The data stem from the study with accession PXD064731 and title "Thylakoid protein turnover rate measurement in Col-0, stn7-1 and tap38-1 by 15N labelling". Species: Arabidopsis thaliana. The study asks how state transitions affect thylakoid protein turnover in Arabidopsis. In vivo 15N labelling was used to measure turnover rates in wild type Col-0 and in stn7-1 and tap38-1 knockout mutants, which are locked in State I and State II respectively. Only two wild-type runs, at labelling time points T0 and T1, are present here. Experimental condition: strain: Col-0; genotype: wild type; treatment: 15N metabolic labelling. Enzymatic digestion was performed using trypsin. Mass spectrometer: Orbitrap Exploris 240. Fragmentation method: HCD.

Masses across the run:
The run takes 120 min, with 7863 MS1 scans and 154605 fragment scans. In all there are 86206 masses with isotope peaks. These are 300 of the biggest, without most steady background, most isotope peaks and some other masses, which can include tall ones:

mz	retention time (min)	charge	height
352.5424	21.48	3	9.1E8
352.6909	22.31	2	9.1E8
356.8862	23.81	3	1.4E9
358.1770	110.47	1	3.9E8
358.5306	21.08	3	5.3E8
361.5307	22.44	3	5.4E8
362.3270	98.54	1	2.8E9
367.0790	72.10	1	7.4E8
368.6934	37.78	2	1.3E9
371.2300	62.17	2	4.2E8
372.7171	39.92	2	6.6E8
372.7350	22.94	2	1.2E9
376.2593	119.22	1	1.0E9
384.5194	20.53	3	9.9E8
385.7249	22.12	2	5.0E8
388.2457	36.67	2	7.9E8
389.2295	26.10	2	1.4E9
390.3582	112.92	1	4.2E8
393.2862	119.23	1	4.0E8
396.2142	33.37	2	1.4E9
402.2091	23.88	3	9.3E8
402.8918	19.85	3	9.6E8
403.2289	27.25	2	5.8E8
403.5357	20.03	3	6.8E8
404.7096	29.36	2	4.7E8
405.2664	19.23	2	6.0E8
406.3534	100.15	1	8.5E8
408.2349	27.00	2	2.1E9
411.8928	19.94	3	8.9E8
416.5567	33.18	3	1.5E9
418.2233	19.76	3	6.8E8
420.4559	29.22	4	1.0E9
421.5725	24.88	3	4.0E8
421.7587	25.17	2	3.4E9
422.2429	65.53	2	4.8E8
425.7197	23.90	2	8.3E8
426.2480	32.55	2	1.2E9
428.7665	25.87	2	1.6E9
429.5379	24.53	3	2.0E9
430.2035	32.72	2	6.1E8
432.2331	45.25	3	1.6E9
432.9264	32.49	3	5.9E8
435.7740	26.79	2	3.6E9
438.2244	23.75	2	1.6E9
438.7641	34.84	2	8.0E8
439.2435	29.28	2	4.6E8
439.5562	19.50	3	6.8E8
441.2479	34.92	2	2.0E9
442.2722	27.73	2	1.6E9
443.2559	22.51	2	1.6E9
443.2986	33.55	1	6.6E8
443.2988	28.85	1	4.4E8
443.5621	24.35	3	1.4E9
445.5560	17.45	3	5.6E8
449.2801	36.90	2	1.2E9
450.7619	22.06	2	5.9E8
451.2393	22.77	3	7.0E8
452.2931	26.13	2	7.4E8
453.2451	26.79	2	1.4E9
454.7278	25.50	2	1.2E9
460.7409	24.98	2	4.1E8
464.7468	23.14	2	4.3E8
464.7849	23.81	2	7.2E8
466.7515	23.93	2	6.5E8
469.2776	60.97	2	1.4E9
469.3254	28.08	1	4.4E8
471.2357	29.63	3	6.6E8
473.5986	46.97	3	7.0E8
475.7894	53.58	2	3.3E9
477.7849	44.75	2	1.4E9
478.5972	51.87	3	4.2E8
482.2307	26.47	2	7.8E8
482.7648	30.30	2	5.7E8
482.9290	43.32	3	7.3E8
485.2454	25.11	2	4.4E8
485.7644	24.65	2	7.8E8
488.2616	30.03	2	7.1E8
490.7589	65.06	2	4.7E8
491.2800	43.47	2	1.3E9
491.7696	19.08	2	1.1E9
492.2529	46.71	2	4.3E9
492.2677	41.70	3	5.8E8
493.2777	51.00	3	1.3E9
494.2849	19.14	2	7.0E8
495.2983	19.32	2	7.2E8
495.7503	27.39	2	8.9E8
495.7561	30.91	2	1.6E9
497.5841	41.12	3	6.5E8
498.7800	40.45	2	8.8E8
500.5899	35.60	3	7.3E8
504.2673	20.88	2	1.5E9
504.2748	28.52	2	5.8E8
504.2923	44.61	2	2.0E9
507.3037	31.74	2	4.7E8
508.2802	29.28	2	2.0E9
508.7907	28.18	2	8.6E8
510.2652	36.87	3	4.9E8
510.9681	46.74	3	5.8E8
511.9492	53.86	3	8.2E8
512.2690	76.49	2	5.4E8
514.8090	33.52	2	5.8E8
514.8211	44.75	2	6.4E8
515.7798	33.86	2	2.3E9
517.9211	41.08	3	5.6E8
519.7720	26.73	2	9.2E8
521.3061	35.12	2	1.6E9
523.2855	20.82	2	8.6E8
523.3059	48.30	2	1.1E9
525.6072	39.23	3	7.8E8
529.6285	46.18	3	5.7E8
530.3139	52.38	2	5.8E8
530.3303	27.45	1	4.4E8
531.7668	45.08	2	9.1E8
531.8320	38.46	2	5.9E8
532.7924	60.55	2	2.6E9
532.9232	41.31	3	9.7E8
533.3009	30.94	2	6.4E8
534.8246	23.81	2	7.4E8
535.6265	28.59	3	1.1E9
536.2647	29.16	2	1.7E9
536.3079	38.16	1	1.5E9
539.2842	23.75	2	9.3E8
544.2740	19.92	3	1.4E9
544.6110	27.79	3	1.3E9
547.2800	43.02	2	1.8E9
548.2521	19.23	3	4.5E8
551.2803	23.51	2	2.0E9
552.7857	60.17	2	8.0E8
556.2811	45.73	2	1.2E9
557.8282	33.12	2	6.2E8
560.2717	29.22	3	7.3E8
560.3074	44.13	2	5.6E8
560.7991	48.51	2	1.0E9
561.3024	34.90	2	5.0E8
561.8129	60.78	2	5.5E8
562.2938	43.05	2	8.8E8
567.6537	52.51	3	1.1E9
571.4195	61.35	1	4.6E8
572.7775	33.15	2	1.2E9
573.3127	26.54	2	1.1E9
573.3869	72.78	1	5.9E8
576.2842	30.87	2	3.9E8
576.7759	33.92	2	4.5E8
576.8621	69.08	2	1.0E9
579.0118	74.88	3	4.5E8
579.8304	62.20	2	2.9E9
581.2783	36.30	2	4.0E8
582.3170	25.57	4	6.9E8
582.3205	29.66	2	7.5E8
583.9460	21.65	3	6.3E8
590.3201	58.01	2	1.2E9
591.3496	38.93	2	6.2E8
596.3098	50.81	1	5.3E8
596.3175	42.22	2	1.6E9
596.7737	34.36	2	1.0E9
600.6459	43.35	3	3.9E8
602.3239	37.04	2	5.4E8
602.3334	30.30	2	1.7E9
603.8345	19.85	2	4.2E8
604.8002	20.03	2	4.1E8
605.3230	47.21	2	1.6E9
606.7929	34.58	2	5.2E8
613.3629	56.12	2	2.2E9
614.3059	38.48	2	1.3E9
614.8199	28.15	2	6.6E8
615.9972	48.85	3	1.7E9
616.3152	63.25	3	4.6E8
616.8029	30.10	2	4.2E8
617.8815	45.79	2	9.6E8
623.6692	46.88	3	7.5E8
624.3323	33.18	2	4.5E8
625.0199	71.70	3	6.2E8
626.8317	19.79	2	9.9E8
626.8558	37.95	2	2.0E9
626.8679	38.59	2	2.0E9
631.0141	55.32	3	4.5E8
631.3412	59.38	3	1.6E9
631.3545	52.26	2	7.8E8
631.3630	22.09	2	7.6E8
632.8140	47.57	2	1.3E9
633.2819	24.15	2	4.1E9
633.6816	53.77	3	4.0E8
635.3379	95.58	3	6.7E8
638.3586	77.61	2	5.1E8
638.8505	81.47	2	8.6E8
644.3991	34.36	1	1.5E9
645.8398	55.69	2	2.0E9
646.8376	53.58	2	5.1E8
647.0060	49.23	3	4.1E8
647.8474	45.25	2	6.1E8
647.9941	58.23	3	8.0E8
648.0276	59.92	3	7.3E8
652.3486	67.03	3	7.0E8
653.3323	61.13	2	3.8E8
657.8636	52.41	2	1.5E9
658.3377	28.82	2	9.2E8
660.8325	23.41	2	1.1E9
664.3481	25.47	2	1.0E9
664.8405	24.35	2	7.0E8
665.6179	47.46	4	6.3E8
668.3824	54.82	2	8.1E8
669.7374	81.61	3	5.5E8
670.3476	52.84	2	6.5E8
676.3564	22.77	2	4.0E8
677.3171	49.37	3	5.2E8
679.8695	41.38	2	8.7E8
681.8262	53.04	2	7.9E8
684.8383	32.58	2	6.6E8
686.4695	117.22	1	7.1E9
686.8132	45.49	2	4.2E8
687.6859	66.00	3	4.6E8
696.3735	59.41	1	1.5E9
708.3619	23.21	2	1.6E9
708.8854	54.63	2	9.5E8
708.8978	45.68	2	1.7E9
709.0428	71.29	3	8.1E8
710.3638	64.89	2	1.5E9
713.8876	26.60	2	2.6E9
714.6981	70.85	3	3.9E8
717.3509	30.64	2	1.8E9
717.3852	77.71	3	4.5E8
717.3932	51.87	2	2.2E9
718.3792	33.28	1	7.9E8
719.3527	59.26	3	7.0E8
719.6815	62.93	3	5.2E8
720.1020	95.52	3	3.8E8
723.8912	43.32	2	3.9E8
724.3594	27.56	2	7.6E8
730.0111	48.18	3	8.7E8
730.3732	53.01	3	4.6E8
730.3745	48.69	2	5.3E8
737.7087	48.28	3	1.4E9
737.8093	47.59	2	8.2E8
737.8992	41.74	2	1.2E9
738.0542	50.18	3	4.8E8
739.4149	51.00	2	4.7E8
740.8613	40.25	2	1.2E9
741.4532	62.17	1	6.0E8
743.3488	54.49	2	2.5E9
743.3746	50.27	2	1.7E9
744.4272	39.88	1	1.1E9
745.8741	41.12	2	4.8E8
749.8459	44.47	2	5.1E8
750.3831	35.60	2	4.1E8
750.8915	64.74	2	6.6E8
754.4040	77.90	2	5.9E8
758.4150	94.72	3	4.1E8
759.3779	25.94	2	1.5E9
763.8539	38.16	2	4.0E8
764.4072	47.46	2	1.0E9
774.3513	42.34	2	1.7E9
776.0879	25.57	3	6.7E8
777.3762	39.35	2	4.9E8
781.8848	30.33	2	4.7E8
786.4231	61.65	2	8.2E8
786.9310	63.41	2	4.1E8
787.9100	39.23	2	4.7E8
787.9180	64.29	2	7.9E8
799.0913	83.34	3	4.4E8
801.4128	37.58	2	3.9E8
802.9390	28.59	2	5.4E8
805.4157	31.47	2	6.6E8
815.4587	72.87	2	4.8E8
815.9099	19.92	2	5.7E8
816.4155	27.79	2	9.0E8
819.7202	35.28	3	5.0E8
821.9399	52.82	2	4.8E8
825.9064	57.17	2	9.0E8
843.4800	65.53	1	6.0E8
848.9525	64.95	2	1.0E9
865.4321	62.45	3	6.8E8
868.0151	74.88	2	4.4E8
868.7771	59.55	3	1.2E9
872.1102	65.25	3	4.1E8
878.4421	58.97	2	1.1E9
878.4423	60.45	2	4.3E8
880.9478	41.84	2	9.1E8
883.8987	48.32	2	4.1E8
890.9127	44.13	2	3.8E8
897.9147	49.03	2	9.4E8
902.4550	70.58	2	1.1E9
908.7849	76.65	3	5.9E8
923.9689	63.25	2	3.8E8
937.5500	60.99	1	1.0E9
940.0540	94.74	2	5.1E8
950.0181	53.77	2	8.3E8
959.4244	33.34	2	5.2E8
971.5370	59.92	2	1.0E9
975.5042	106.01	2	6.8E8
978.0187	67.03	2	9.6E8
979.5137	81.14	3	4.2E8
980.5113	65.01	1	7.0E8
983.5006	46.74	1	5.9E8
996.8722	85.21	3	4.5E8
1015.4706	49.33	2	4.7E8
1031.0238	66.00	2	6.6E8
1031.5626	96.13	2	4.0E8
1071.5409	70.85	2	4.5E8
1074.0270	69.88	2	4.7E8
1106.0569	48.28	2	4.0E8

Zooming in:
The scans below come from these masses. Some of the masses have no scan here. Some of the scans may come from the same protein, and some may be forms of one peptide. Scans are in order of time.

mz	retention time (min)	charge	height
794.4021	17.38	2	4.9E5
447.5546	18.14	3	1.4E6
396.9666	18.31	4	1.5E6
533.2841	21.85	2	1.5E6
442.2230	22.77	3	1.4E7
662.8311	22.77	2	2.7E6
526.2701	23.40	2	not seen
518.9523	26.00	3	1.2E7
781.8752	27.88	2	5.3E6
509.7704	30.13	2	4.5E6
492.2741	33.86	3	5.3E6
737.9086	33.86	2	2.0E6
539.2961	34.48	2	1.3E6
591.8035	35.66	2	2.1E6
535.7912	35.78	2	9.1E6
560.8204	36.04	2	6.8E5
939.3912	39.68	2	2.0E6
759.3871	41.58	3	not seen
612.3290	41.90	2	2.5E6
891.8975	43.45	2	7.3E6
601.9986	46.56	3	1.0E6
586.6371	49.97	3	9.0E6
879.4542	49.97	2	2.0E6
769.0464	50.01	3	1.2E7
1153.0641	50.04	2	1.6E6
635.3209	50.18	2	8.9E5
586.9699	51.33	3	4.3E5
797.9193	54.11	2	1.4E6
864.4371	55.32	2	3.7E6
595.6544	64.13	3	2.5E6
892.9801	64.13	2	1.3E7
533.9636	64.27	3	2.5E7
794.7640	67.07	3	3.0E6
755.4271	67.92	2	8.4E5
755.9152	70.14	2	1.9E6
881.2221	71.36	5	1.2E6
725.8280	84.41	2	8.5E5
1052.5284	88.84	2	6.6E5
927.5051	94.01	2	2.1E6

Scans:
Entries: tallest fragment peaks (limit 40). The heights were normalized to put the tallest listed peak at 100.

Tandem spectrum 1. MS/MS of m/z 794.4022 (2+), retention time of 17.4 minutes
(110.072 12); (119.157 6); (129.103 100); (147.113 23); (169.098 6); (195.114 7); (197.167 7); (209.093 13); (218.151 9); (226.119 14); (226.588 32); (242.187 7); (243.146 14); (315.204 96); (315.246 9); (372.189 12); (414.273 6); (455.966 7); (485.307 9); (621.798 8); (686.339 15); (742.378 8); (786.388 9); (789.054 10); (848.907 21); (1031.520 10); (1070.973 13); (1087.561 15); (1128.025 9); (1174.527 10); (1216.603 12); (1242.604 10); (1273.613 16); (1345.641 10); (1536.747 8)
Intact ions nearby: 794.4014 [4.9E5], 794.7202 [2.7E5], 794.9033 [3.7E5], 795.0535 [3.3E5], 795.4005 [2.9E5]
Fragment assignments: y1 +K at 147.113; y2 +A at 218.151; y3 +P at 315.204; y4 +V at 414.273; y5 +A at 485.307; y11 at 1087.561; y12 +E at 1216.603; y13 +E at 1345.641; b2 +NK at 243.146; b3 +E at 372.189; b11 at 1174.527; y1-H2O at 129.103; b2-NH3 at 226.119; int. PA at 169.098
Top hit: NKEEGEESTVAVPAK (confident)
From: DUF2996 family protein (NDHV, F4IUA0)

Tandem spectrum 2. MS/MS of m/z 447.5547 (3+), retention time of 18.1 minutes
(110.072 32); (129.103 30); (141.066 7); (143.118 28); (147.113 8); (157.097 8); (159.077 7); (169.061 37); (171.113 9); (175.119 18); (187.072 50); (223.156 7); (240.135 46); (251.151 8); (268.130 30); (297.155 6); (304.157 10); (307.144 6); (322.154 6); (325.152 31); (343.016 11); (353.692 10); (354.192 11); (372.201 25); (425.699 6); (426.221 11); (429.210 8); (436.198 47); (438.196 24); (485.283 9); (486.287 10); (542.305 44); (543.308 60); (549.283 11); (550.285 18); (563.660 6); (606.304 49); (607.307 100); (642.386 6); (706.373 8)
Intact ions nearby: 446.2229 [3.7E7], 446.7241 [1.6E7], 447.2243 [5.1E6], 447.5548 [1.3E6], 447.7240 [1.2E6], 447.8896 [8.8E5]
Fragment assignments: y1 +K at 147.113; y2 +C[Carbamidomethyl] at 307.144; b2 +HL at 251.151; b7++ at 425.699; y1-H2O at 129.103; a2 at 223.156; prec-CH4SO+++ at 426.221; imm H at 110.072
Top hit: HLLSM[Oxidation]HDAIC[Carbamidomethyl]K (unlikely)
From: Beta-D-glucopyranosyl abscisate beta-glucosidase (BGLU18, Q9SE50), if the peptide is right

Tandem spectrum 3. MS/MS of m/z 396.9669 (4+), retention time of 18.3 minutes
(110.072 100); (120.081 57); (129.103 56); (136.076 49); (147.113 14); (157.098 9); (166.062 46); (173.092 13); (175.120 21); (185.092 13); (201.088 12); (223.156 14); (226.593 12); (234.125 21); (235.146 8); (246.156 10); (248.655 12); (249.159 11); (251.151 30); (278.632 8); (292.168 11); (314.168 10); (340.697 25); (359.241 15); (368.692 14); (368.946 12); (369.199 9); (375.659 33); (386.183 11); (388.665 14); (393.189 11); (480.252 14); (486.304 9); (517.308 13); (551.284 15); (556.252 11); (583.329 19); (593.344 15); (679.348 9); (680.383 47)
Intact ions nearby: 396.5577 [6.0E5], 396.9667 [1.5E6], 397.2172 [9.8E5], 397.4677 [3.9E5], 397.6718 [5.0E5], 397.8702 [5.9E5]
Fragment assignments: y1 +R at 175.120; y2 +A at 246.156; y3 +L at 359.241; y4++ +H at 248.655; y5 +S at 583.329; y5++ at 292.168; y6 +P at 680.383; y6++ at 340.697; y13++++ at 368.692; b2 +IH at 251.151; a2 at 223.156; int. PS-CO at 157.098; int. PS at 185.092; int. HPSA at 393.189; int. PSAHY at 556.252; imm H at 110.072; imm Y at 136.076; y13++++ iso1 at 368.946; y13++++ iso2 at 369.199
Top hit: IHPSAHYVPSHLAR (confident)
From: Dihomomethionine N-hydroxylase (CYP79F1, Q949U1)

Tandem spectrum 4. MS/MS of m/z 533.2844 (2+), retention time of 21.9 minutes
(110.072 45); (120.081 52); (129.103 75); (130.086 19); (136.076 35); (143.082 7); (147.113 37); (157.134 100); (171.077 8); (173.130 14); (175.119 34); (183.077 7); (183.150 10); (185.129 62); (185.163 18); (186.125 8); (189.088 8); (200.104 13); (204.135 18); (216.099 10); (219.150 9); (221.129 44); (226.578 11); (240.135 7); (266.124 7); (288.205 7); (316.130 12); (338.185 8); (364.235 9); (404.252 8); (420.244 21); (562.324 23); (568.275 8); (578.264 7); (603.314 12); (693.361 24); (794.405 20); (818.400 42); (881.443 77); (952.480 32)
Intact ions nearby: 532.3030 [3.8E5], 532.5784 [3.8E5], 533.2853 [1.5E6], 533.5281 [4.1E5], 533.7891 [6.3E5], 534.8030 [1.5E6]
Fragment assignments: y1 +K at 147.113; y5 at 562.324; y6 +M at 693.361; y7 +T at 794.405; y8 +S at 881.443; y9 +A at 952.480; b2 +LA at 185.129; y1-H2O at 129.103; y1-NH3 at 130.086; a2 at 157.134; int. ST-H2O at 171.077; int. ST at 189.088; int. TN at 216.099
Top hit: LASTMTNSLK (confident)
From: Villin-3 (VLN3, O81645)

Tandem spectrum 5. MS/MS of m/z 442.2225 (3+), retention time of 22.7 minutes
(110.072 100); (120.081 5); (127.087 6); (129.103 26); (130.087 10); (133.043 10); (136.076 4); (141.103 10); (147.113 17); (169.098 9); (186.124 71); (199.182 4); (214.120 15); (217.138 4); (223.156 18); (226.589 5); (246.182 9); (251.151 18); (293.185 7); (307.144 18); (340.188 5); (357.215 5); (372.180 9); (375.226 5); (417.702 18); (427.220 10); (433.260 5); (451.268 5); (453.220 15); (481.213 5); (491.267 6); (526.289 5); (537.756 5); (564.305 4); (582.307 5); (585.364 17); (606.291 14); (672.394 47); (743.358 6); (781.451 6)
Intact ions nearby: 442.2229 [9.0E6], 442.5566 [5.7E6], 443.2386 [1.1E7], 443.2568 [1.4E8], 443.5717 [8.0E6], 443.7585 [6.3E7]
Fragment assignments: y1 +K at 147.113; y2 +C[Carbamidomethyl] at 307.144; y4 +AI at 491.267; y5 +D at 606.291; y6 +H at 743.358; y6++ at 372.180; y8++ +SM at 481.213; y9++ +L at 537.756; b2 +HL at 251.151; b4 +LS at 451.268; b5 +M at 582.307; b7++ +HD at 417.702; b8++ +A at 453.220; y1-H2O at 129.103; y1-NH3 at 130.087; b4-H2O at 433.260; a2 at 223.156; imm H at 110.072; imm C(cam) at 133.043
Top hit: HLLSMHDAIC[Carbamidomethyl]K (confident)
From: Beta-D-glucopyranosyl abscisate beta-glucosidase (BGLU18, Q9SE50)

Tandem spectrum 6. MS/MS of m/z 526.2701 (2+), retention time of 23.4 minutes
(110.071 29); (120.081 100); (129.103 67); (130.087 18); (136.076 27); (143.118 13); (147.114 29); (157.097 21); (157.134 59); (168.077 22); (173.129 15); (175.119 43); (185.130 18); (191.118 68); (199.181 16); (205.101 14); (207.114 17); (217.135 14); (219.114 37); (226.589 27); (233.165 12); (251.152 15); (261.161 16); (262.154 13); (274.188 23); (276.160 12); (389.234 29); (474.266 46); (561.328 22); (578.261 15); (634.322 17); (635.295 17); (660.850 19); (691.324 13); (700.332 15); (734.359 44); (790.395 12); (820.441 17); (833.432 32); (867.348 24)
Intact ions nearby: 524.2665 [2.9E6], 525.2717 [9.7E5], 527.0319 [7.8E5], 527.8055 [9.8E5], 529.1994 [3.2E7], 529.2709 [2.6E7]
Fragment assignments: y1 +K at 147.114; y2 +E at 276.160; y5 +EET at 635.295; y6 +V at 734.359; y7 +V at 833.432; b2 +AF at 219.114; y1-H2O at 129.103; y1-NH3 at 130.087; a2 at 191.118; imm F at 120.081
Top hit: AFVVEETEK (confident)
From: Protein disulfide-isomerase 5-1 (PDIL5-1, Q8GYD1)

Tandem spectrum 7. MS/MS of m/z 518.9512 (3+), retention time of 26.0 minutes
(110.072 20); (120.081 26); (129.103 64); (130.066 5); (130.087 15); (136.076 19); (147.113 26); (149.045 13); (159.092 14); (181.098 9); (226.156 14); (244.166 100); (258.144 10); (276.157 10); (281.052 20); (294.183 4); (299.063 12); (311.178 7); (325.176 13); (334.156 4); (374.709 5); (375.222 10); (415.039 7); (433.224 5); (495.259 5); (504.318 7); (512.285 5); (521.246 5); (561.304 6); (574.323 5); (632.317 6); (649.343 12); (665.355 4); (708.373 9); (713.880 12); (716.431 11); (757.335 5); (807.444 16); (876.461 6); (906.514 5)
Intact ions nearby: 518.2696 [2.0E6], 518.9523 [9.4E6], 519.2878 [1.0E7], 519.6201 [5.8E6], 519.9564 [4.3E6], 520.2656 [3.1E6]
Fragment assignments: y1 +K at 147.113; y2 +E at 276.157; y3 +V at 375.222; y4 +W at 561.304; y5 +F at 708.373; y6 +V at 807.444; y7 +V at 906.514; y11++ at 665.355; y12++ +P at 713.880; b2 +KP at 226.156; b5 +TAN at 512.285; b6 +H at 649.343; b6++ at 325.176; b7++ +V at 374.709; y1-H2O at 129.103; y1-NH3 at 130.087; y2-H2O at 258.144; y2-NH3++ at 130.066; b5-NH3 at 495.259; b6-NH3 at 632.317; int. FW at 334.156; int. VFW at 433.224; int. PTANH at 521.246; imm H at 110.072; imm F at 120.081; imm W at 159.092
Top hit: KPTANHVVFWVEK (confident)
From: DUF2996 family protein (NDHV, F4IUA0)

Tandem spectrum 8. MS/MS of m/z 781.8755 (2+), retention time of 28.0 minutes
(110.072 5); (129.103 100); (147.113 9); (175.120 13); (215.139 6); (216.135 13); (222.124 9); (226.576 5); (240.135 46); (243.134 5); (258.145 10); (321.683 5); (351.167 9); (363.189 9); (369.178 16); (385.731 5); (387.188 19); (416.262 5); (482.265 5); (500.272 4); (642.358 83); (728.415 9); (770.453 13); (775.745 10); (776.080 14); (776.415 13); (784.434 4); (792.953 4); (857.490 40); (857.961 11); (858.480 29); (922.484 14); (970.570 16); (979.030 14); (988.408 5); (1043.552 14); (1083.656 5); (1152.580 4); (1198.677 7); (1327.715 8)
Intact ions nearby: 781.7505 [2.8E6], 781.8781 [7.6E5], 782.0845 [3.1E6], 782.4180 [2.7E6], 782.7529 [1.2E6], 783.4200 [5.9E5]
Fragment assignments: y1 +K at 147.113; y3 +SE at 363.189; y10 at 1152.580; b9 at 988.408; y1-H2O at 129.103; y2-H2O at 258.145; y7-NH3 at 728.415; imm H at 110.072
Top hit: SEGHEDYGLLVSEK (probable)
From: Calnexin homolog 1 (CNX1, P29402)

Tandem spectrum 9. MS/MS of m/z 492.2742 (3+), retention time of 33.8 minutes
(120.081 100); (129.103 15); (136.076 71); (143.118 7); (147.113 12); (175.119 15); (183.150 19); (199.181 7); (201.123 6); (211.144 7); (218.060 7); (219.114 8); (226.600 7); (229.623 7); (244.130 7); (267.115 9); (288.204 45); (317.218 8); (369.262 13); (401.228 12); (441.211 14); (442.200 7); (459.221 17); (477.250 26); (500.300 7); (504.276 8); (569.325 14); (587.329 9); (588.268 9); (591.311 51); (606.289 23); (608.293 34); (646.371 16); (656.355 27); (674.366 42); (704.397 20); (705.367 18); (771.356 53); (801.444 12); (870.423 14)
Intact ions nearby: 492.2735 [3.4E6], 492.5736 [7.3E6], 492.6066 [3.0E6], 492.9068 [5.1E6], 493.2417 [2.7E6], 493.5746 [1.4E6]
Fragment assignments: y1 +R at 175.119; y2 +L at 288.204; y4 +TD at 504.276; y5 +S at 591.311; y6 +L at 704.397; y7 +P at 801.444; y7++ at 401.228; b3 +RVI at 369.262; b4 +M at 500.300; b5 +S at 587.329; b6 +S at 674.366; y4-NH3++ at 244.130; b2-NH3++ at 120.081; b5-H2O at 569.325; b6-H2O at 656.355; a6 at 646.371; int. PL-CO at 183.150; int. LS at 201.123; int. PL at 211.144
Top hit: RVIMSSPLSTDLR (confident)
From: Large ribosomal subunit protein uL24z (RPL26A, P51414)
Probably mixed in: KDNTFVYMC[Carbamidomethyl]GLK, 3+, precursor 492.57. Ions: y1 at 147.113; y3 at 317.218; b4 at 459.221; y4 at 477.250; b5 at 606.289; y5 at 608.293; y6 at 771.356; y7 at 870.423

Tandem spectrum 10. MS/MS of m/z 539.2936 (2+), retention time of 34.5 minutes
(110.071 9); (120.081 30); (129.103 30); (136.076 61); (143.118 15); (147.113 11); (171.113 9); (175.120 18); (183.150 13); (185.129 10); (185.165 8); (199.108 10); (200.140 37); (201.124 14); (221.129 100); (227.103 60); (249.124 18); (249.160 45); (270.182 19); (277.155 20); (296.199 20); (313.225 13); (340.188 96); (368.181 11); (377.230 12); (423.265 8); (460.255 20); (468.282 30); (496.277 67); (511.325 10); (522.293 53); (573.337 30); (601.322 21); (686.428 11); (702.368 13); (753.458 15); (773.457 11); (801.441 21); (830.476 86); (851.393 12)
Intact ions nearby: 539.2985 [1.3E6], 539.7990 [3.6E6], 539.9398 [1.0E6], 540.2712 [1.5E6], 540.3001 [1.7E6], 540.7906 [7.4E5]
Fragment assignments: y1 +K at 147.113; y5 at 601.322; y6 +T at 702.368; y7 +V at 801.441; b2 +YL at 277.155; y1-H2O at 129.103; a2 at 249.160; imm Y at 136.076
Top hit: YLVTPDEIK (confident)
From: Dihomomethionine N-hydroxylase (CYP79F1, Q949U1) (or a close relative)
Probably mixed in: TFGSIITSPR, 2+, precursor 539.80. Ions: y1 at 175.120; b2 at 249.124; y4 at 460.255; y5 at 573.337; y7 at 773.457; y8 at 830.476

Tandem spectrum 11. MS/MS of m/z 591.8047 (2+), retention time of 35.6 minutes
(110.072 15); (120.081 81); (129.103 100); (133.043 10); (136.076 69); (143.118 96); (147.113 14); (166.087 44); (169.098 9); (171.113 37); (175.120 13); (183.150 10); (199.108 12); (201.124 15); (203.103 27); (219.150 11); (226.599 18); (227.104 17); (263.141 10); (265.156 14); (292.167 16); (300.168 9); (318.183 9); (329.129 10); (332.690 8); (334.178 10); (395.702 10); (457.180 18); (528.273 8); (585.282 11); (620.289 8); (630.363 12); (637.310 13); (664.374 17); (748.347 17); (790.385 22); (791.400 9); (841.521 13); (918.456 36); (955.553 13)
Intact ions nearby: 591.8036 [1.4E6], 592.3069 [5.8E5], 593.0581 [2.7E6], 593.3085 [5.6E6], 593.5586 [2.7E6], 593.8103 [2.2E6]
Fragment assignments: y1 +F at 166.087; y2 +V at 265.156; b2 +GL at 171.113; b3 +Y at 334.178; b6 +KPA at 630.363; b7++ +C[Carbamidomethyl] at 395.702; b8 +Q at 918.456; a2 at 143.118; int. PA at 169.098; int. YK at 292.167; int. PAC[Carbamidomethyl] at 329.129; imm F at 120.081; imm C(cam) at 133.043; imm Y at 136.076
Top hit: GLYKPAC[Carbamidomethyl]QVF (confident)
From: Probable pectin methylesterase CGR2 (CGR2, Q9M2Y6)

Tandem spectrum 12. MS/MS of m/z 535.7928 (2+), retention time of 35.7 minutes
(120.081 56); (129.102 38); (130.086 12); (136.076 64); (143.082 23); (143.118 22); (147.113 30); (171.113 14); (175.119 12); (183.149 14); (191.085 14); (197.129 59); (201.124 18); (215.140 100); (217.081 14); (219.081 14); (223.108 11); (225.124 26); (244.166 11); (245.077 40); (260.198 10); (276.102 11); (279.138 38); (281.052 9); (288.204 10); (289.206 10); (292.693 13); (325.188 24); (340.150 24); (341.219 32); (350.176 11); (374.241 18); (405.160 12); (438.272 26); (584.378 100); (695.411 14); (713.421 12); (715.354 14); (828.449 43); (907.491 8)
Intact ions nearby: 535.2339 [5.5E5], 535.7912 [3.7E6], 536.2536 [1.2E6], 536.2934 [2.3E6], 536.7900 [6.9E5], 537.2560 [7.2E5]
Fragment assignments: y1 +K at 147.113; y2 +L at 260.198; y3 +N at 374.241; y4++ +L at 244.166; y5 +P at 584.378; y5++ at 292.693; y6 +E at 713.421; y7 +D at 828.449; y1-H2O at 129.102; y1-NH3 at 130.086; y6-H2O at 695.411; b2-H2O at 225.124; b3-H2O at 340.150; a2 at 215.140; int. PLN at 325.188; int. LNL at 341.219; int. PLNL at 438.272
Top hit: ELDEPLNLK (confident)
From: Calnexin homolog 1 (CNX1, P29402)

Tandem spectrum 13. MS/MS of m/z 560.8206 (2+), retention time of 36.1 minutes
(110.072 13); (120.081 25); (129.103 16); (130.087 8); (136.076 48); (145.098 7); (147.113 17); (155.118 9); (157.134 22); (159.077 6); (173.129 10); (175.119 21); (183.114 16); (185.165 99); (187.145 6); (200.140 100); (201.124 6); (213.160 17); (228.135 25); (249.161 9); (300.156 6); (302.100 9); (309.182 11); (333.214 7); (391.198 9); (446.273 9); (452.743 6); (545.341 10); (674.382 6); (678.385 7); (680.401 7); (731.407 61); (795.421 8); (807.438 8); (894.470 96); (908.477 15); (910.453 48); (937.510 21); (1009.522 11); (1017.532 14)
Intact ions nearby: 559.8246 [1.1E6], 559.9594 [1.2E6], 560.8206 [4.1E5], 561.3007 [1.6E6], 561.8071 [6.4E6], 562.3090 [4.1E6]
Fragment assignments: y1 +K at 147.113; y3 +SV at 333.214; y7 at 807.438; y8 +T at 908.477; b2 +VI at 213.160; y1-H2O at 129.103; y1-NH3 at 130.087; a2 at 185.165
Top hit: VITTEIMSVK (probable)
From: Dihomomethionine N-hydroxylase (CYP79F1, Q949U1) (or a close relative)
Probably mixed in: NLYGEVIGTR, 2+, precursor 561.30. Ions: y1 at 175.119; b2 at 228.135; b3 at 391.198; y4 at 446.273; y5 at 545.341; y6 at 674.382; y7 at 731.407; y8 at 894.470

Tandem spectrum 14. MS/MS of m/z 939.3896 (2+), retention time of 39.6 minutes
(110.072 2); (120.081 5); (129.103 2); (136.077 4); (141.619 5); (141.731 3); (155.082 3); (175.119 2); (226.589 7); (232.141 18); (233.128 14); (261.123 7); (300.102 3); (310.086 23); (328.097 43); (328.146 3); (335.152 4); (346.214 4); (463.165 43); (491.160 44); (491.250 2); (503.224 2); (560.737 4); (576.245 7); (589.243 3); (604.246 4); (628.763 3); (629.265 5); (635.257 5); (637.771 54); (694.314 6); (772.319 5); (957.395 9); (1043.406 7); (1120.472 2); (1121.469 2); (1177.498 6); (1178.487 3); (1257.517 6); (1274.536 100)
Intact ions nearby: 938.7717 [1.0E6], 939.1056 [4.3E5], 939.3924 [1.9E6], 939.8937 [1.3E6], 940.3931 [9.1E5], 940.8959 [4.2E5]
Fragment assignments: y1 +R at 175.119; y2 +G at 232.141; y5 +C[Carbamidomethyl]QD at 635.257; y6 +H at 772.319; y8 +GQ at 957.395; y9 +Y at 1120.472; y9++ at 560.737; y10 +G at 1177.498; y10++ at 589.243; y11 +P at 1274.536; y11++ at 637.771; y12++ +I at 694.314; b3 +C[Pyro-carbamidomethyl]SP at 328.097; b4 +Y at 491.160; b5 +I at 604.246; y11-NH3 at 1257.517; y11-H2O++ at 628.763; y11-NH3++ at 629.265; b3-H2O at 310.086; a3 at 300.102; a4 at 463.165; int. PG at 155.082; int. PY-CO at 233.128; int. PY at 261.123; int. PGYGQ at 503.224; imm H at 110.072; imm Y at 136.077; y9 iso1 at 1121.469
Top hit: C[Pyro-carbamidomethyl]SPYIPGYGQHC[Carbamidomethyl]QDGR (likely)
From: Beta-D-glucopyranosyl abscisate beta-glucosidase (BGLU18, Q9SE50), if the peptide is right

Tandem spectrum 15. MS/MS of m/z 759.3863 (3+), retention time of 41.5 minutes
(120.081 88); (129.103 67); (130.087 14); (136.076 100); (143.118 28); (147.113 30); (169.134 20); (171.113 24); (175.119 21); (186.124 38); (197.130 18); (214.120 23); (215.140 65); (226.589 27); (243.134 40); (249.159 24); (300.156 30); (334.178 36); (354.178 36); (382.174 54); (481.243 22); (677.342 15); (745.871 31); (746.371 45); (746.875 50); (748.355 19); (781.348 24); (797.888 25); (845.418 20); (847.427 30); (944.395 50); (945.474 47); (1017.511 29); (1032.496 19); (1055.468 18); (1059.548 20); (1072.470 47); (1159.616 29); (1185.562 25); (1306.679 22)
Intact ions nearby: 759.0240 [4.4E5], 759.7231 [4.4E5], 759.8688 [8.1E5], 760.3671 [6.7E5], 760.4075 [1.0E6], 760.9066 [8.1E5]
Fragment assignments: y1 +R at 175.119; y6 at 677.342; y13++ at 748.355; y14++ +V at 797.888; y15++ +V at 847.427; y19++ at 1017.511; b2 +LE at 243.134; b3 +G at 300.156; a2 at 215.140; imm F at 120.081
Top hit: LEGSPVVVAQNDKFDASMVNR (probable)
From: Uncharacterized protein T32M21_40 (T32M21_40, Q9LZ81)

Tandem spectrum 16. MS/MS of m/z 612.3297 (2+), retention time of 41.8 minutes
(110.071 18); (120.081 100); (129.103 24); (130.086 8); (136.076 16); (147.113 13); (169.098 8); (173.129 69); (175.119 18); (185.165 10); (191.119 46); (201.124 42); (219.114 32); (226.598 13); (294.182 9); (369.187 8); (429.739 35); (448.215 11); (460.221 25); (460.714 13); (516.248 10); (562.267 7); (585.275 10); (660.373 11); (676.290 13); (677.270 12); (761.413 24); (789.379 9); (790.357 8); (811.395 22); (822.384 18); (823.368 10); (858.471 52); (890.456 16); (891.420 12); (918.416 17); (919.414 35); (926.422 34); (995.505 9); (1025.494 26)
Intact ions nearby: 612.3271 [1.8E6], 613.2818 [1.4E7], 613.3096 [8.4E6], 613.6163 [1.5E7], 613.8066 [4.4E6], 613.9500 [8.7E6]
Fragment assignments: y1 +K at 147.113; y7 at 660.373; y8 +T at 761.413; y9 +P at 858.471; y9++ at 429.739; b2 +AF at 219.114; y1-H2O at 129.103; y1-NH3 at 130.086; y2-NH3 at 201.124; a2 at 191.119; imm F at 120.081
Top hit: AFFPTGNLTGAK (probable)
From: DUF2996 family protein (NDHV, F4IUA0)

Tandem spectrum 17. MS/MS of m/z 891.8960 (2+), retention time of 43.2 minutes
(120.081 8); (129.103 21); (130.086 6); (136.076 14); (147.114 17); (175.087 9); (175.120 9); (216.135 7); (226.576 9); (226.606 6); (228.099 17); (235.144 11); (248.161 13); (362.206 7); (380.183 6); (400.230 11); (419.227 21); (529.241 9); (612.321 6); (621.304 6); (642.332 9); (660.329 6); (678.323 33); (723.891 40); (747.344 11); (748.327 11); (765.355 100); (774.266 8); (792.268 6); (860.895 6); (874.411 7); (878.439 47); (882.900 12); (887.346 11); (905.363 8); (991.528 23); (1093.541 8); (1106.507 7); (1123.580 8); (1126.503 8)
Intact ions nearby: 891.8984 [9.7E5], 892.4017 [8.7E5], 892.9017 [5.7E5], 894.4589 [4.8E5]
Fragment assignments: no ion series assigned
Top hit: no confident match

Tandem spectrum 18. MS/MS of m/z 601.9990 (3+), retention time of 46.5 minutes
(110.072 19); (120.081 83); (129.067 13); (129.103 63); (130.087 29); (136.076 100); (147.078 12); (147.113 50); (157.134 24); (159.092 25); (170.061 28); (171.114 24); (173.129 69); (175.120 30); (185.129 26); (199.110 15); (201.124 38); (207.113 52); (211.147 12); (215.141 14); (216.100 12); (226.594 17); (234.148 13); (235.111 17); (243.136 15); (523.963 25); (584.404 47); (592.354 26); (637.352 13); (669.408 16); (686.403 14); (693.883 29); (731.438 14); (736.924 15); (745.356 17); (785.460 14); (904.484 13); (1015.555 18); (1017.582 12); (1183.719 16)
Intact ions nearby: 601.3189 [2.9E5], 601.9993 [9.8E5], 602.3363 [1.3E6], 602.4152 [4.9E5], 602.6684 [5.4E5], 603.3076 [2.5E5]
Fragment assignments: y1 +K at 147.113; y6 at 731.438; y10 at 1183.719; y10++ at 592.354; y12++ +TS at 686.403; y13++ +T at 736.924; y14++ +P at 785.460; b2 +YA at 235.111; y1-H2O at 129.103; y1-NH3 at 130.087; a2 at 207.113; imm Y at 136.076
Top hit: YAPTTSPLEIEKDIVK (probable)
From: Probable glutathione peroxidase 3, mitochondrial (GPX3, O22850)

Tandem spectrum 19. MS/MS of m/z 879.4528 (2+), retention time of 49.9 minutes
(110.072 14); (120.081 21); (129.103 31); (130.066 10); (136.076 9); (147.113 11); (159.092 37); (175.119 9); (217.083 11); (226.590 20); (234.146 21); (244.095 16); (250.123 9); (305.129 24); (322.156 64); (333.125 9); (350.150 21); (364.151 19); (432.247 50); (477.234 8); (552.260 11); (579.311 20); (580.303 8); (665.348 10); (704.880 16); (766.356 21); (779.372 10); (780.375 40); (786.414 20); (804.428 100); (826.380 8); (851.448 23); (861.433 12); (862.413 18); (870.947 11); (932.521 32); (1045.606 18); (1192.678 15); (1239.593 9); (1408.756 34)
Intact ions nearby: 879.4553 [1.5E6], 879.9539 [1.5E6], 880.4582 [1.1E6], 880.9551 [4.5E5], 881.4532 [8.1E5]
Fragment assignments: y1 +K at 147.113; y2 +S at 234.146; y4 +PT at 432.247; y5 +F at 579.311; y7 +PQ at 804.428; y8 +K at 932.521; y9 +L at 1045.606; y10 +F at 1192.678; y12 +SE at 1408.756; y12++ at 704.880; y13++ +Y at 786.414; b2 +WY at 350.150; b6 at 826.380; y1-H2O at 129.103; a2 at 322.156; prec-NH3++ at 870.947; int. SE at 217.083; int. SEF at 364.151; int. SEFL at 477.234; imm F at 120.081; imm Y at 136.076; imm W at 159.092
Top hit: WYSEFLKPQFPTSK (confident)
From: Beta-D-glucopyranosyl abscisate beta-glucosidase (BGLU18, Q9SE50)

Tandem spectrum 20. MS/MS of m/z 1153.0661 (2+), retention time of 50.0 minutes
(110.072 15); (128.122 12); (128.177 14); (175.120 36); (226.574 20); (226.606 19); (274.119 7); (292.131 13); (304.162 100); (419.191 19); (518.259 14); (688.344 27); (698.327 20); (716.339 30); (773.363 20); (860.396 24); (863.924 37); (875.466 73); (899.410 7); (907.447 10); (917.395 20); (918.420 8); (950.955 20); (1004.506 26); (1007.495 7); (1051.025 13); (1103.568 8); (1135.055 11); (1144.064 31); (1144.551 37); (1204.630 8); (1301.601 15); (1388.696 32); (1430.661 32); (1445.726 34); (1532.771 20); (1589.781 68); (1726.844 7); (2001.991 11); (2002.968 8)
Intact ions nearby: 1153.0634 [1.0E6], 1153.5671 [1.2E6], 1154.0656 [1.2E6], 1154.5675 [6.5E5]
Fragment assignments: y1 +R at 175.120; y2 +E at 304.162; y3 +D at 419.191; y4 +V at 518.259; y7 +PFL at 875.466; y8 +E at 1004.506; y9 +V at 1103.568; y10 +T at 1204.630; y12 +PS at 1388.696; y13 +G at 1445.726; y14 +S at 1532.771; y15 +G at 1589.781; y16 +H at 1726.844; y16++ at 863.924; y17++ +S at 907.447; y18++ +S at 950.955; y19++ +I at 1007.495; y20++ +S at 1051.025; b3 +GFS at 292.131; b7 at 716.339; b8 +G at 773.363; b9 +S at 860.396; b10 +G at 917.395; b14 at 1301.601; b15 +E at 1430.661; b20 at 2001.991; b3-H2O at 274.119; b7-H2O at 698.327; b10-H2O at 899.410; a7 at 688.344; prec-H2O++ at 1144.064; prec-NH3++ at 1144.551; imm H at 110.072
Top hit: GFSISSHGSGPSTVEPFLVDER (confident)
From: DUF2996 family protein (NDHV, F4IUA0)

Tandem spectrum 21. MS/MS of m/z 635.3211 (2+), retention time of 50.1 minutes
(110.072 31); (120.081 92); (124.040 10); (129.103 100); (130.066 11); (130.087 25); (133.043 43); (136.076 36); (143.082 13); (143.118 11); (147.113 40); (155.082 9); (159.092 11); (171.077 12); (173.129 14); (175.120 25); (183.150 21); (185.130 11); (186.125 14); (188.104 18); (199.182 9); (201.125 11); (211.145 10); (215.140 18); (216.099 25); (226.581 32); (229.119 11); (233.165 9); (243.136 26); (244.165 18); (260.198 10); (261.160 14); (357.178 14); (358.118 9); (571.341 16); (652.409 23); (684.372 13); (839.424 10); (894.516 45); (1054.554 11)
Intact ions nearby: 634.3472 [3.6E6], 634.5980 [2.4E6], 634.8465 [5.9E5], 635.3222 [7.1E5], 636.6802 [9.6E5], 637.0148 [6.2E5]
Fragment assignments: y1 +K at 147.113; y2 +L at 260.198; y5 +YNF at 684.372; y7 +PL at 894.516; y8 +C[Carbamidomethyl] at 1054.554; b2 +NT at 216.099; y1-H2O at 129.103; y1-NH3 at 130.087; b3-H2O at 358.118; a2 at 188.104; imm F at 120.081; imm C(cam) at 133.043; imm Y at 136.076
Top hit: NTC[Carbamidomethyl]PLYNFLK (confident)
From: Probable glutathione peroxidase 3, mitochondrial (GPX3, O22850)

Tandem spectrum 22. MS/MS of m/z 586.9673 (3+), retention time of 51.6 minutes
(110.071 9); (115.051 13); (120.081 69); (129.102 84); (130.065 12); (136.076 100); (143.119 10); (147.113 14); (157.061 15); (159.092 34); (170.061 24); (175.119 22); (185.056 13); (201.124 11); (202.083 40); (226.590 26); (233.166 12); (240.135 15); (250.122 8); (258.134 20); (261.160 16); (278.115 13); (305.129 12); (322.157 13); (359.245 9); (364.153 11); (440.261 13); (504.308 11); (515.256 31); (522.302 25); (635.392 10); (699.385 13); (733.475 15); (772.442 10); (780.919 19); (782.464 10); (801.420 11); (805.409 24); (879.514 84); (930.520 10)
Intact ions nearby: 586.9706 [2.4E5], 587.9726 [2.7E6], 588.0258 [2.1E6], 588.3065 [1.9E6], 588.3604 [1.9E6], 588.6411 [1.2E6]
Fragment assignments: y1 +K at 147.113; y7 at 805.409; y1-H2O at 129.102; a2 at 322.157; int. SEF at 364.153; imm F at 120.081; imm Y at 136.076; imm W at 159.092
Top hit: WYSEFLKPQ[Deamidated]FPTSK (possible)
From: Beta-D-glucopyranosyl abscisate beta-glucosidase (BGLU18, Q9SE50), if the peptide is right

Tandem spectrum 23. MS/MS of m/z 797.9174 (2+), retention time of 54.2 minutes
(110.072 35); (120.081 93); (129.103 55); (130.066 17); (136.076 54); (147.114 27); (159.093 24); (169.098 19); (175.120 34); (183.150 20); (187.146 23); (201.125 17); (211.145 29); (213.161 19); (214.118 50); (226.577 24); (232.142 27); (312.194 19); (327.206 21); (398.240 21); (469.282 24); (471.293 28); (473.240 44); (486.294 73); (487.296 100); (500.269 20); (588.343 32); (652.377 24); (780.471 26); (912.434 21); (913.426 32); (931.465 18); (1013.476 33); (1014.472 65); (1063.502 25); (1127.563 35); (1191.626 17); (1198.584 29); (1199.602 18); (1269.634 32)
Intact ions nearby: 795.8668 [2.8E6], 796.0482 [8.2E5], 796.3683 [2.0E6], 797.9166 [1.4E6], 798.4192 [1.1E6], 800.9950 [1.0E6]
Fragment assignments: y1 +R at 175.120; y2 +G at 232.142; y9 at 912.434; y10 +T at 1013.476; b3 +AAA at 214.118; b4 +L at 327.206; b5 +A at 398.240; b6 +A at 469.282; imm F at 120.081
Top hit: AAALAALTSAFNSSSGR (confident)
From: Villin-3 (VLN3, O81645)

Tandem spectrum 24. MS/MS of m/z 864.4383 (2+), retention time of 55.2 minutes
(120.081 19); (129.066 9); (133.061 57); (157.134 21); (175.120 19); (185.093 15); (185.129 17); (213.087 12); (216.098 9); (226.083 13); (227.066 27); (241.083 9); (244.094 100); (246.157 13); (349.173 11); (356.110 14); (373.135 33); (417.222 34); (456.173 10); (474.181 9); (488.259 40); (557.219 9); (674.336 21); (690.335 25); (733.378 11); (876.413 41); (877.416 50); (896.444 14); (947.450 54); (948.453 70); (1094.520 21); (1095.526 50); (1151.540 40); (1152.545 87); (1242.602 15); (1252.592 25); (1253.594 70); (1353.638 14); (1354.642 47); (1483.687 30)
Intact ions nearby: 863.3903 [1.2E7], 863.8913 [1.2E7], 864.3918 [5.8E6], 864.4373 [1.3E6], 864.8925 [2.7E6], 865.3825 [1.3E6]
Fragment assignments: y3 +DSK at 349.173; y7 at 733.378; y8 +Y at 896.444; y10 +AQ at 1095.526; y11 +F at 1242.602; b2 +AL at 185.129; a2 at 157.134; imm F at 120.081
Top hit: ALETAFAQYGDVIDSK (probable)
From: Glycine-rich RNA-binding protein 7 (RBG7, Q03250)

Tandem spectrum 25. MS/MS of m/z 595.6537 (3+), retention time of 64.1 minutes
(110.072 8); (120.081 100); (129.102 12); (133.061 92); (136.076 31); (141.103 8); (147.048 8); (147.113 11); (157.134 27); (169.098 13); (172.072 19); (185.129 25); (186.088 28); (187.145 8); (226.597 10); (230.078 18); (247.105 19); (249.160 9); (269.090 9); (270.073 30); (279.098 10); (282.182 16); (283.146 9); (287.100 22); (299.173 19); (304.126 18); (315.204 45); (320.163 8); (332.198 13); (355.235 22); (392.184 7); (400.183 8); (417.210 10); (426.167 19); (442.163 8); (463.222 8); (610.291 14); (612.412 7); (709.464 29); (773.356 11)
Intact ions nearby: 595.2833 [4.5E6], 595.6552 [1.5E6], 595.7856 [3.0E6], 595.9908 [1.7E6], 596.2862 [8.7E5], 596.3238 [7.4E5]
Fragment assignments: y1 +K at 147.113; y3 +PA at 315.204; y6 +ALI at 612.412; y7 +P at 709.464; y7++ at 355.235; b2 +AN at 186.088; b3 +L at 299.173; y1-H2O at 129.102; int. PAL at 282.182; imm F at 120.081
Top hit: ANLLSGEDFEPALIPAK (probable)
From: Calnexin homolog 1 (CNX1, P29402)

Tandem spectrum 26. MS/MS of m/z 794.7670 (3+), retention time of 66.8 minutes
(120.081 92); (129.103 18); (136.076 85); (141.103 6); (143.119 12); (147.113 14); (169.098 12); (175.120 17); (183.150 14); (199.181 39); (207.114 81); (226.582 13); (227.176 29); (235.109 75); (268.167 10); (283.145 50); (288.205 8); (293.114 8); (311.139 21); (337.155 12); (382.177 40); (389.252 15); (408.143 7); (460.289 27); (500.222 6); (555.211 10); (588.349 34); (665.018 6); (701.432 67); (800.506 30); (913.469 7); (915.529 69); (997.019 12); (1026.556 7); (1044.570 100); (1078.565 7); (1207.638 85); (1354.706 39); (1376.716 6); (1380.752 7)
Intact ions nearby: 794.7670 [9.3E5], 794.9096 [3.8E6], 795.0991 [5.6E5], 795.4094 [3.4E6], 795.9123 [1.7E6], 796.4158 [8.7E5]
Fragment assignments: y1 +K at 147.113; y12 at 1380.752; y18++ at 997.019; y18+++ at 665.018; y19++ +Y at 1078.565; b2 +LI at 227.176; y1-H2O at 129.103; a2 at 199.181; imm Y at 136.076
Top hit: LIYPAMEALSQEYGDKLTIVK (possible)
From: Thioredoxin X, chloroplastic (ATHX, Q8LD49), if the peptide is right
Probably mixed in: AYFYEDVLQATIR, 2+, precursor 794.91. Ions: y1 at 175.120; b2 at 235.109; y2 at 288.205; b3 at 382.177; y3 at 389.252; y4 at 460.289; y5 at 588.349; y6 at 701.432; y7 at 800.506; y8 at 915.529; y9 at 1044.570; y10 at 1207.638; y11 at 1354.706

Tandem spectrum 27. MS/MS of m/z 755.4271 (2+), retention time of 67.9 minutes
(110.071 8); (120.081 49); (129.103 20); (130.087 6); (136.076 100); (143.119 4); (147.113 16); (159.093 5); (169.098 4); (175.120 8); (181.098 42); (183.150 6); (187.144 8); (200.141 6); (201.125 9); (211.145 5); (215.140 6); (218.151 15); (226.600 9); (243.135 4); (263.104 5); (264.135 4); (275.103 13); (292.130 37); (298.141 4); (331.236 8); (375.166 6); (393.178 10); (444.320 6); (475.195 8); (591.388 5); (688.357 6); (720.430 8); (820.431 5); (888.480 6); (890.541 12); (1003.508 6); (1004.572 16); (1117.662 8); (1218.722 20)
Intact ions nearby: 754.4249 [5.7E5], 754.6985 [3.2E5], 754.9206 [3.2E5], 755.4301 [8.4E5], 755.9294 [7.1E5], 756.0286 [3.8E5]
Fragment assignments: y1 +K at 147.113; y2 +A at 218.151; y3 +L at 331.236; y4 +L at 444.320; y5 +F at 591.388; y6 +E at 720.430; y8 +GI at 890.541; y9 +N at 1004.572; y10 +L at 1117.662; y11 +T at 1218.722; b2 +YQ at 292.130; b3 +T at 393.178; y1-H2O at 129.103; y1-NH3 at 130.087; y2-H2O at 200.141; y2-NH3 at 201.125; b2-NH3 at 275.103; b3-H2O at 375.166; a2 at 264.135; int. TL-CO at 187.144; int. TL at 215.140; int. IE at 243.135; imm F at 120.081; imm Y at 136.076
Top hit: YQTLNGIEFLLAK (confident)
From: Protein RETICULATA-RELATED 3, chloroplastic (RER3, Q9C9Z2)

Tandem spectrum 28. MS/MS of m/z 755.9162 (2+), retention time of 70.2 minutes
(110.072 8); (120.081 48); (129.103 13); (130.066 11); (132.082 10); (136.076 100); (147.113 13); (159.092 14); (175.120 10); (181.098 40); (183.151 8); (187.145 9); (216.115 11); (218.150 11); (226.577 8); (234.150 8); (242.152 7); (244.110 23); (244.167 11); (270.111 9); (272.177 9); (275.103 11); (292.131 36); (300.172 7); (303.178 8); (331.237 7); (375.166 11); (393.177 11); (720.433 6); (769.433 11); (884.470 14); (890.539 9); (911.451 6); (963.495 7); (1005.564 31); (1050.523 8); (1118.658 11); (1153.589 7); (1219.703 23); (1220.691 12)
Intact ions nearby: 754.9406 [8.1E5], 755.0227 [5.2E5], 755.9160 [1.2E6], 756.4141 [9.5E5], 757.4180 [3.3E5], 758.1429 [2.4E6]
Compared with scan 27, the neutral mass is about 0.98 Da heavier. Recurring here: that scan's b2, b3, y1, y2, y3, y6 and y8. Shifted by that mass: that scan's y9 to 1005.564, y10 to 1118.658, y11 to 1219.703.
Fragment assignments: y1 +K at 147.113; y2 +A at 218.150; y3 +L at 331.237; y6 +EFL at 720.433; y8 +GI at 890.539; y9 +N[Deamidated] at 1005.564; y10 +L at 1118.658; y11 +T at 1219.703; b2 +YQ at 292.131; b3 +T at 393.177; y1-H2O at 129.103; b2-NH3 at 275.103; b3-H2O at 375.166; imm F at 120.081; imm Y at 136.076
Top hit: YQTLN[Deamidated]GIEFLLAK (confident)
From: Protein RETICULATA-RELATED 3, chloroplastic (RER3, Q9C9Z2)

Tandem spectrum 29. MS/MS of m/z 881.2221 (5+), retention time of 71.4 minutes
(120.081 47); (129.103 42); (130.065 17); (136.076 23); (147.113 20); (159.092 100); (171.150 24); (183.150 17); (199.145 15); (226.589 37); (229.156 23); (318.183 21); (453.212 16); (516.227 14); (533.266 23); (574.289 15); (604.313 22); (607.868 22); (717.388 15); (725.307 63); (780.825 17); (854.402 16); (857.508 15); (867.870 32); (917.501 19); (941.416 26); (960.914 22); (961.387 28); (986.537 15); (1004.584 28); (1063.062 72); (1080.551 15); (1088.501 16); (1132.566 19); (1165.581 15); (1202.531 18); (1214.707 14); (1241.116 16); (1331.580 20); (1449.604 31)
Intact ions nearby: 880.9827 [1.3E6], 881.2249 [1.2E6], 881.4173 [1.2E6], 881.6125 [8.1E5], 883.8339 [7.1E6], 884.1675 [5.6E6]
Fragment assignments: y1 +K at 147.113; y8 at 961.387; y12 at 1449.604; y12++ at 725.307; y15++ +GVE at 867.870; y16++ +W at 960.914; b11 at 1165.581; b23++ at 1241.116; y1-H2O at 129.103; y13-H2O++ at 780.825; b11-H2O++ at 574.289; b21-NH3++ at 1132.566; imm Y at 136.076; imm W at 159.092
Top hit: VLHVGPDTC[Carbamidomethyl]SVVSSLLKEEETEAWGVEPYDIEDADSHC[Carbamidomethyl]K isolated at M+1 (possible)
From: Probable pectin methylesterase CGR2 (CGR2, Q9M2Y6), if the peptide is right

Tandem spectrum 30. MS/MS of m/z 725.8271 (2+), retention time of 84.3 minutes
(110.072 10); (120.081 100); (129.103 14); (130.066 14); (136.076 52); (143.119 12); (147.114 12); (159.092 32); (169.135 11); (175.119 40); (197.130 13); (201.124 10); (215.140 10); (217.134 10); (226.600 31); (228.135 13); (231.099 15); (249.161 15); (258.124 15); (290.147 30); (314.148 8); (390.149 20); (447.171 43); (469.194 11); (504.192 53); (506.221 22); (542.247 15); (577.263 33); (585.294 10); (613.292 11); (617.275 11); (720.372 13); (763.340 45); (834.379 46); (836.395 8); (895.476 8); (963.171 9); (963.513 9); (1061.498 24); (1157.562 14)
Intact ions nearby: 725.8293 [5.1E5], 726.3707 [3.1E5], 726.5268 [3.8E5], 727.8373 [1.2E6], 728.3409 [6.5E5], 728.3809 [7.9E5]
Fragment assignments: y1 +R at 175.119; y2 +D at 290.147; y4 +TD at 506.221; y5 +A at 577.263; y6 +W at 763.340; y7 +A at 834.379; y10 +GGL at 1061.498; b3 +C[Pyro-carbamidomethyl]FV at 390.149; b4 +G at 447.171; b5 +G at 504.192; b6 +L at 617.275; int. GGL at 228.135; int. AW at 258.124; imm F at 120.081; imm W at 159.092
Top hit: C[Pyro-carbamidomethyl]FVGGLAWATDDR (likely)
From: Glycine-rich RNA-binding protein 7 (RBG7, Q03250), if the peptide is right

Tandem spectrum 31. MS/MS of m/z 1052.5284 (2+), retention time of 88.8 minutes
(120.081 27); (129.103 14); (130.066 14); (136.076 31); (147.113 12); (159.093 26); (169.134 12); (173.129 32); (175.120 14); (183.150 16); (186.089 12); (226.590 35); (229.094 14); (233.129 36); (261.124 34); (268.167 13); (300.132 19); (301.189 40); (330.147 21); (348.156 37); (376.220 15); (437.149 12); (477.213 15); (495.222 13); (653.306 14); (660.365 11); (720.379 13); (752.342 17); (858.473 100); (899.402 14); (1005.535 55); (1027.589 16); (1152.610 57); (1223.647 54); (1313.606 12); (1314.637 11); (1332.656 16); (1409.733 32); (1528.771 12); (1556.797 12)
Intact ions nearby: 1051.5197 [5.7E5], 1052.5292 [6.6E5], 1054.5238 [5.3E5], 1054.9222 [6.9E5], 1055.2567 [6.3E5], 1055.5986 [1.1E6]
Against scan 16, the neutral mass is about 880.40 Da heavier. Recurring here: scan 16's y1, y7 and y9.
Fragment assignments: y1 +K at 147.113; y4 +TGA at 376.220; y7 +GNL at 660.365; y9 +PT at 858.473; y10 +F at 1005.535; y11 +F at 1152.610; y12 +A at 1223.647; y13 +W at 1409.733; y14 +F at 1556.797; y1-H2O at 129.103; a2 at 173.129; int. PY-CO at 233.129; int. PY at 261.124; int. PYS-H2O at 330.147; int. PYS at 348.156; int. PYSF at 495.222; int. PYSFWA at 752.342; imm F at 120.081; imm Y at 136.076; imm W at 159.093
Top hit: SIPYSFWAFFPTGNLTGAK (confident)
From: DUF2996 family protein (NDHV, F4IUA0)

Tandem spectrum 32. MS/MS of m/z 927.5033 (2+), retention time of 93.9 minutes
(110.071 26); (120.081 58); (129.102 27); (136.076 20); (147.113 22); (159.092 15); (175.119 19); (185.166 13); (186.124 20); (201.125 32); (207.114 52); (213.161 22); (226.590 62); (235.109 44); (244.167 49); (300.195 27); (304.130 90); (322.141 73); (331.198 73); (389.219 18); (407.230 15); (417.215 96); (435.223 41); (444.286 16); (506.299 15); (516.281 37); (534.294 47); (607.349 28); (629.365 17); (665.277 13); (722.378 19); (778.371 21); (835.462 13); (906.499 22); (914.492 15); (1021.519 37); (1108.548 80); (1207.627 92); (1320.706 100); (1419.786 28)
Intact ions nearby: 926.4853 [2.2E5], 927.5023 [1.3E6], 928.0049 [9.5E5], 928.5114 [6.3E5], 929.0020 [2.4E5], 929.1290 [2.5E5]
Fragment assignments: y1 +K at 147.113; y2 +P at 244.167; y3 +S at 331.198; y4 +L at 444.286; y5 +Y at 607.349; y6 +D at 722.378; y7 +L at 835.462; y8 +A at 906.499; y9 +D at 1021.519; y10 +S at 1108.548; y11 +V at 1207.627; y12 +I at 1320.706; y13 +V at 1419.786; b2 +SF at 235.109; b3 +S at 322.141; b4 +L at 435.223; b5 +V at 534.294; y1-H2O at 129.102; b3-H2O at 304.130; b4-H2O at 417.215; b5-H2O at 516.281; b6-H2O at 629.365; a2 at 207.114; a4 at 407.230; a5 at 506.299; int. LV-CO at 185.166; int. SL at 201.125; int. LV at 213.161; int. SLV at 300.195; imm F at 120.081; imm Y at 136.076
Top hit: SFSLVIVSDALDYLSPK (confident)
From: Probable pectin methylesterase CGR2 (CGR2, Q9M2Y6)

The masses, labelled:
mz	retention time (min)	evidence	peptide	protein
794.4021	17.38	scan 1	NKEEGEESTVAVPAK	NDHV
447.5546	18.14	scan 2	HLLSM[Oxidation]HDAIC[Carbamidomethyl]K (only a guess)	BGLU18, if the peptide is right
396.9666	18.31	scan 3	IHPSAHYVPSHLAR	CYP79F1
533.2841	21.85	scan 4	LASTMTNSLK	VLN3
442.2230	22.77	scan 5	HLLSMHDAIC[Carbamidomethyl]K	BGLU18
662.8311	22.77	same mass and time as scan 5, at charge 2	HLLSMHDAIC[Carbamidomethyl]K	BGLU18
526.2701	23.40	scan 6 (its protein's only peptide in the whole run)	AFVVEETEK	PDIL5-1 (rests on one peptide)
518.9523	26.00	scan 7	KPTANHVVFWVEK	NDHV
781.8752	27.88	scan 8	SEGHEDYGLLVSEK	CNX1
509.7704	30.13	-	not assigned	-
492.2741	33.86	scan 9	RVIMSSPLSTDLR	RPL26A
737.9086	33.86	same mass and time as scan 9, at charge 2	RVIMSSPLSTDLR	RPL26A
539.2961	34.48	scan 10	YLVTPDEIK	CYP79F1 (or a close relative)
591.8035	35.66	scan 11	GLYKPAC[Carbamidomethyl]QVF	CGR2
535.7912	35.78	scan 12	ELDEPLNLK	CNX1
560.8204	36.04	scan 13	VITTEIMSVK	CYP79F1 (or a close relative)
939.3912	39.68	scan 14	C[Pyro-carbamidomethyl]SPYIPGYGQHC[Carbamidomethyl]QDGR (uncertain)	BGLU18, if the peptide is right
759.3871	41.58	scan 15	LEGSPVVVAQNDKFDASMVNR	Uncharacterized protein T32M21_40 (Q9LZ81)
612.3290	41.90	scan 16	AFFPTGNLTGAK	NDHV
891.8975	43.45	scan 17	not assigned	-
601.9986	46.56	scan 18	YAPTTSPLEIEKDIVK	GPX3
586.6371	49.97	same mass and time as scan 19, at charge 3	WYSEFLKPQFPTSK	BGLU18
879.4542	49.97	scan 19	WYSEFLKPQFPTSK	BGLU18
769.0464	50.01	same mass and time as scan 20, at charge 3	GFSISSHGSGPSTVEPFLVDER	NDHV
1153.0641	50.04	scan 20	GFSISSHGSGPSTVEPFLVDER	NDHV
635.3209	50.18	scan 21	NTC[Carbamidomethyl]PLYNFLK	GPX3
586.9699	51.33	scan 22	WYSEFLKPQ[Deamidated]FPTSK (only a guess)	BGLU18, if the peptide is right
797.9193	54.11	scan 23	AAALAALTSAFNSSSGR	VLN3
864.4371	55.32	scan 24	ALETAFAQYGDVIDSK	RBG7
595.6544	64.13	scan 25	ANLLSGEDFEPALIPAK	CNX1
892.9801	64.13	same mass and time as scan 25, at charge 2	ANLLSGEDFEPALIPAK	CNX1
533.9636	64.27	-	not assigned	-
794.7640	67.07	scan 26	LIYPAMEALSQEYGDKLTIVK (uncertain)	ATHX, if the peptide is right
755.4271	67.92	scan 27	YQTLNGIEFLLAK	RER3
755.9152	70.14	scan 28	YQTLN[Deamidated]GIEFLLAK	RER3
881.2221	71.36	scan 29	VLHVGPDTC[Carbamidomethyl]SVVSSLLKEEETEAWGVEPYDIEDADSHC[Carbamidomethyl]K isolated at M+1 (uncertain)	CGR2, if the peptide is right
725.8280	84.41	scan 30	C[Pyro-carbamidomethyl]FVGGLAWATDDR (uncertain)	RBG7, if the peptide is right
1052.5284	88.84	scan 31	SIPYSFWAFFPTGNLTGAK	NDHV
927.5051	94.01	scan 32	SFSLVIVSDALDYLSPK	CGR2

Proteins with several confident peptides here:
- Scans 1, 7, 16, 20 and 31: 5 peptides of DUF2996 family protein (NDHV, F4IUA0). These scans cover residues 28-42 and 99-152 of its 165 residues.
- Scans 3, 10 and 13: 3 peptides of Dihomomethionine N-hydroxylase (CYP79F1, Q949U1). These scans cover residues 146-155, 312-320 and 390-403 of its 538 residues. 2 of the peptides could also come from a close relative.
- Scans 4 and 23: 2 peptides of Villin-3 (VLN3, O81645). These scans cover residues 457-466 and 760-776 of its 965 residues.
- Scans 5 and 19: 2 peptides of Beta-D-glucopyranosyl abscisate beta-glucosidase (BGLU18, Q9SE50). These scans cover residues 452-462 and 510-523 of its 528 residues. Scans 2, 14 and 22 may belong here too.
- Scans 8, 12 and 25: 3 peptides of Calnexin homolog 1 (CNX1, P29402). These scans cover residues 60-73, 82-90 and 205-221 of its 530 residues.
- Scans 11 and 32: 2 peptides of Probable pectin methylesterase CGR2 (CGR2, Q9M2Y6). These scans cover residues 155-171 and 246-255 of its 261 residues. Scan 29 may belong here too.
- Scans 18 and 21: 2 peptides of Probable glutathione peroxidase 3, mitochondrial (GPX3, O22850). These scans cover residues 147-156 and 186-201 of its 206 residues.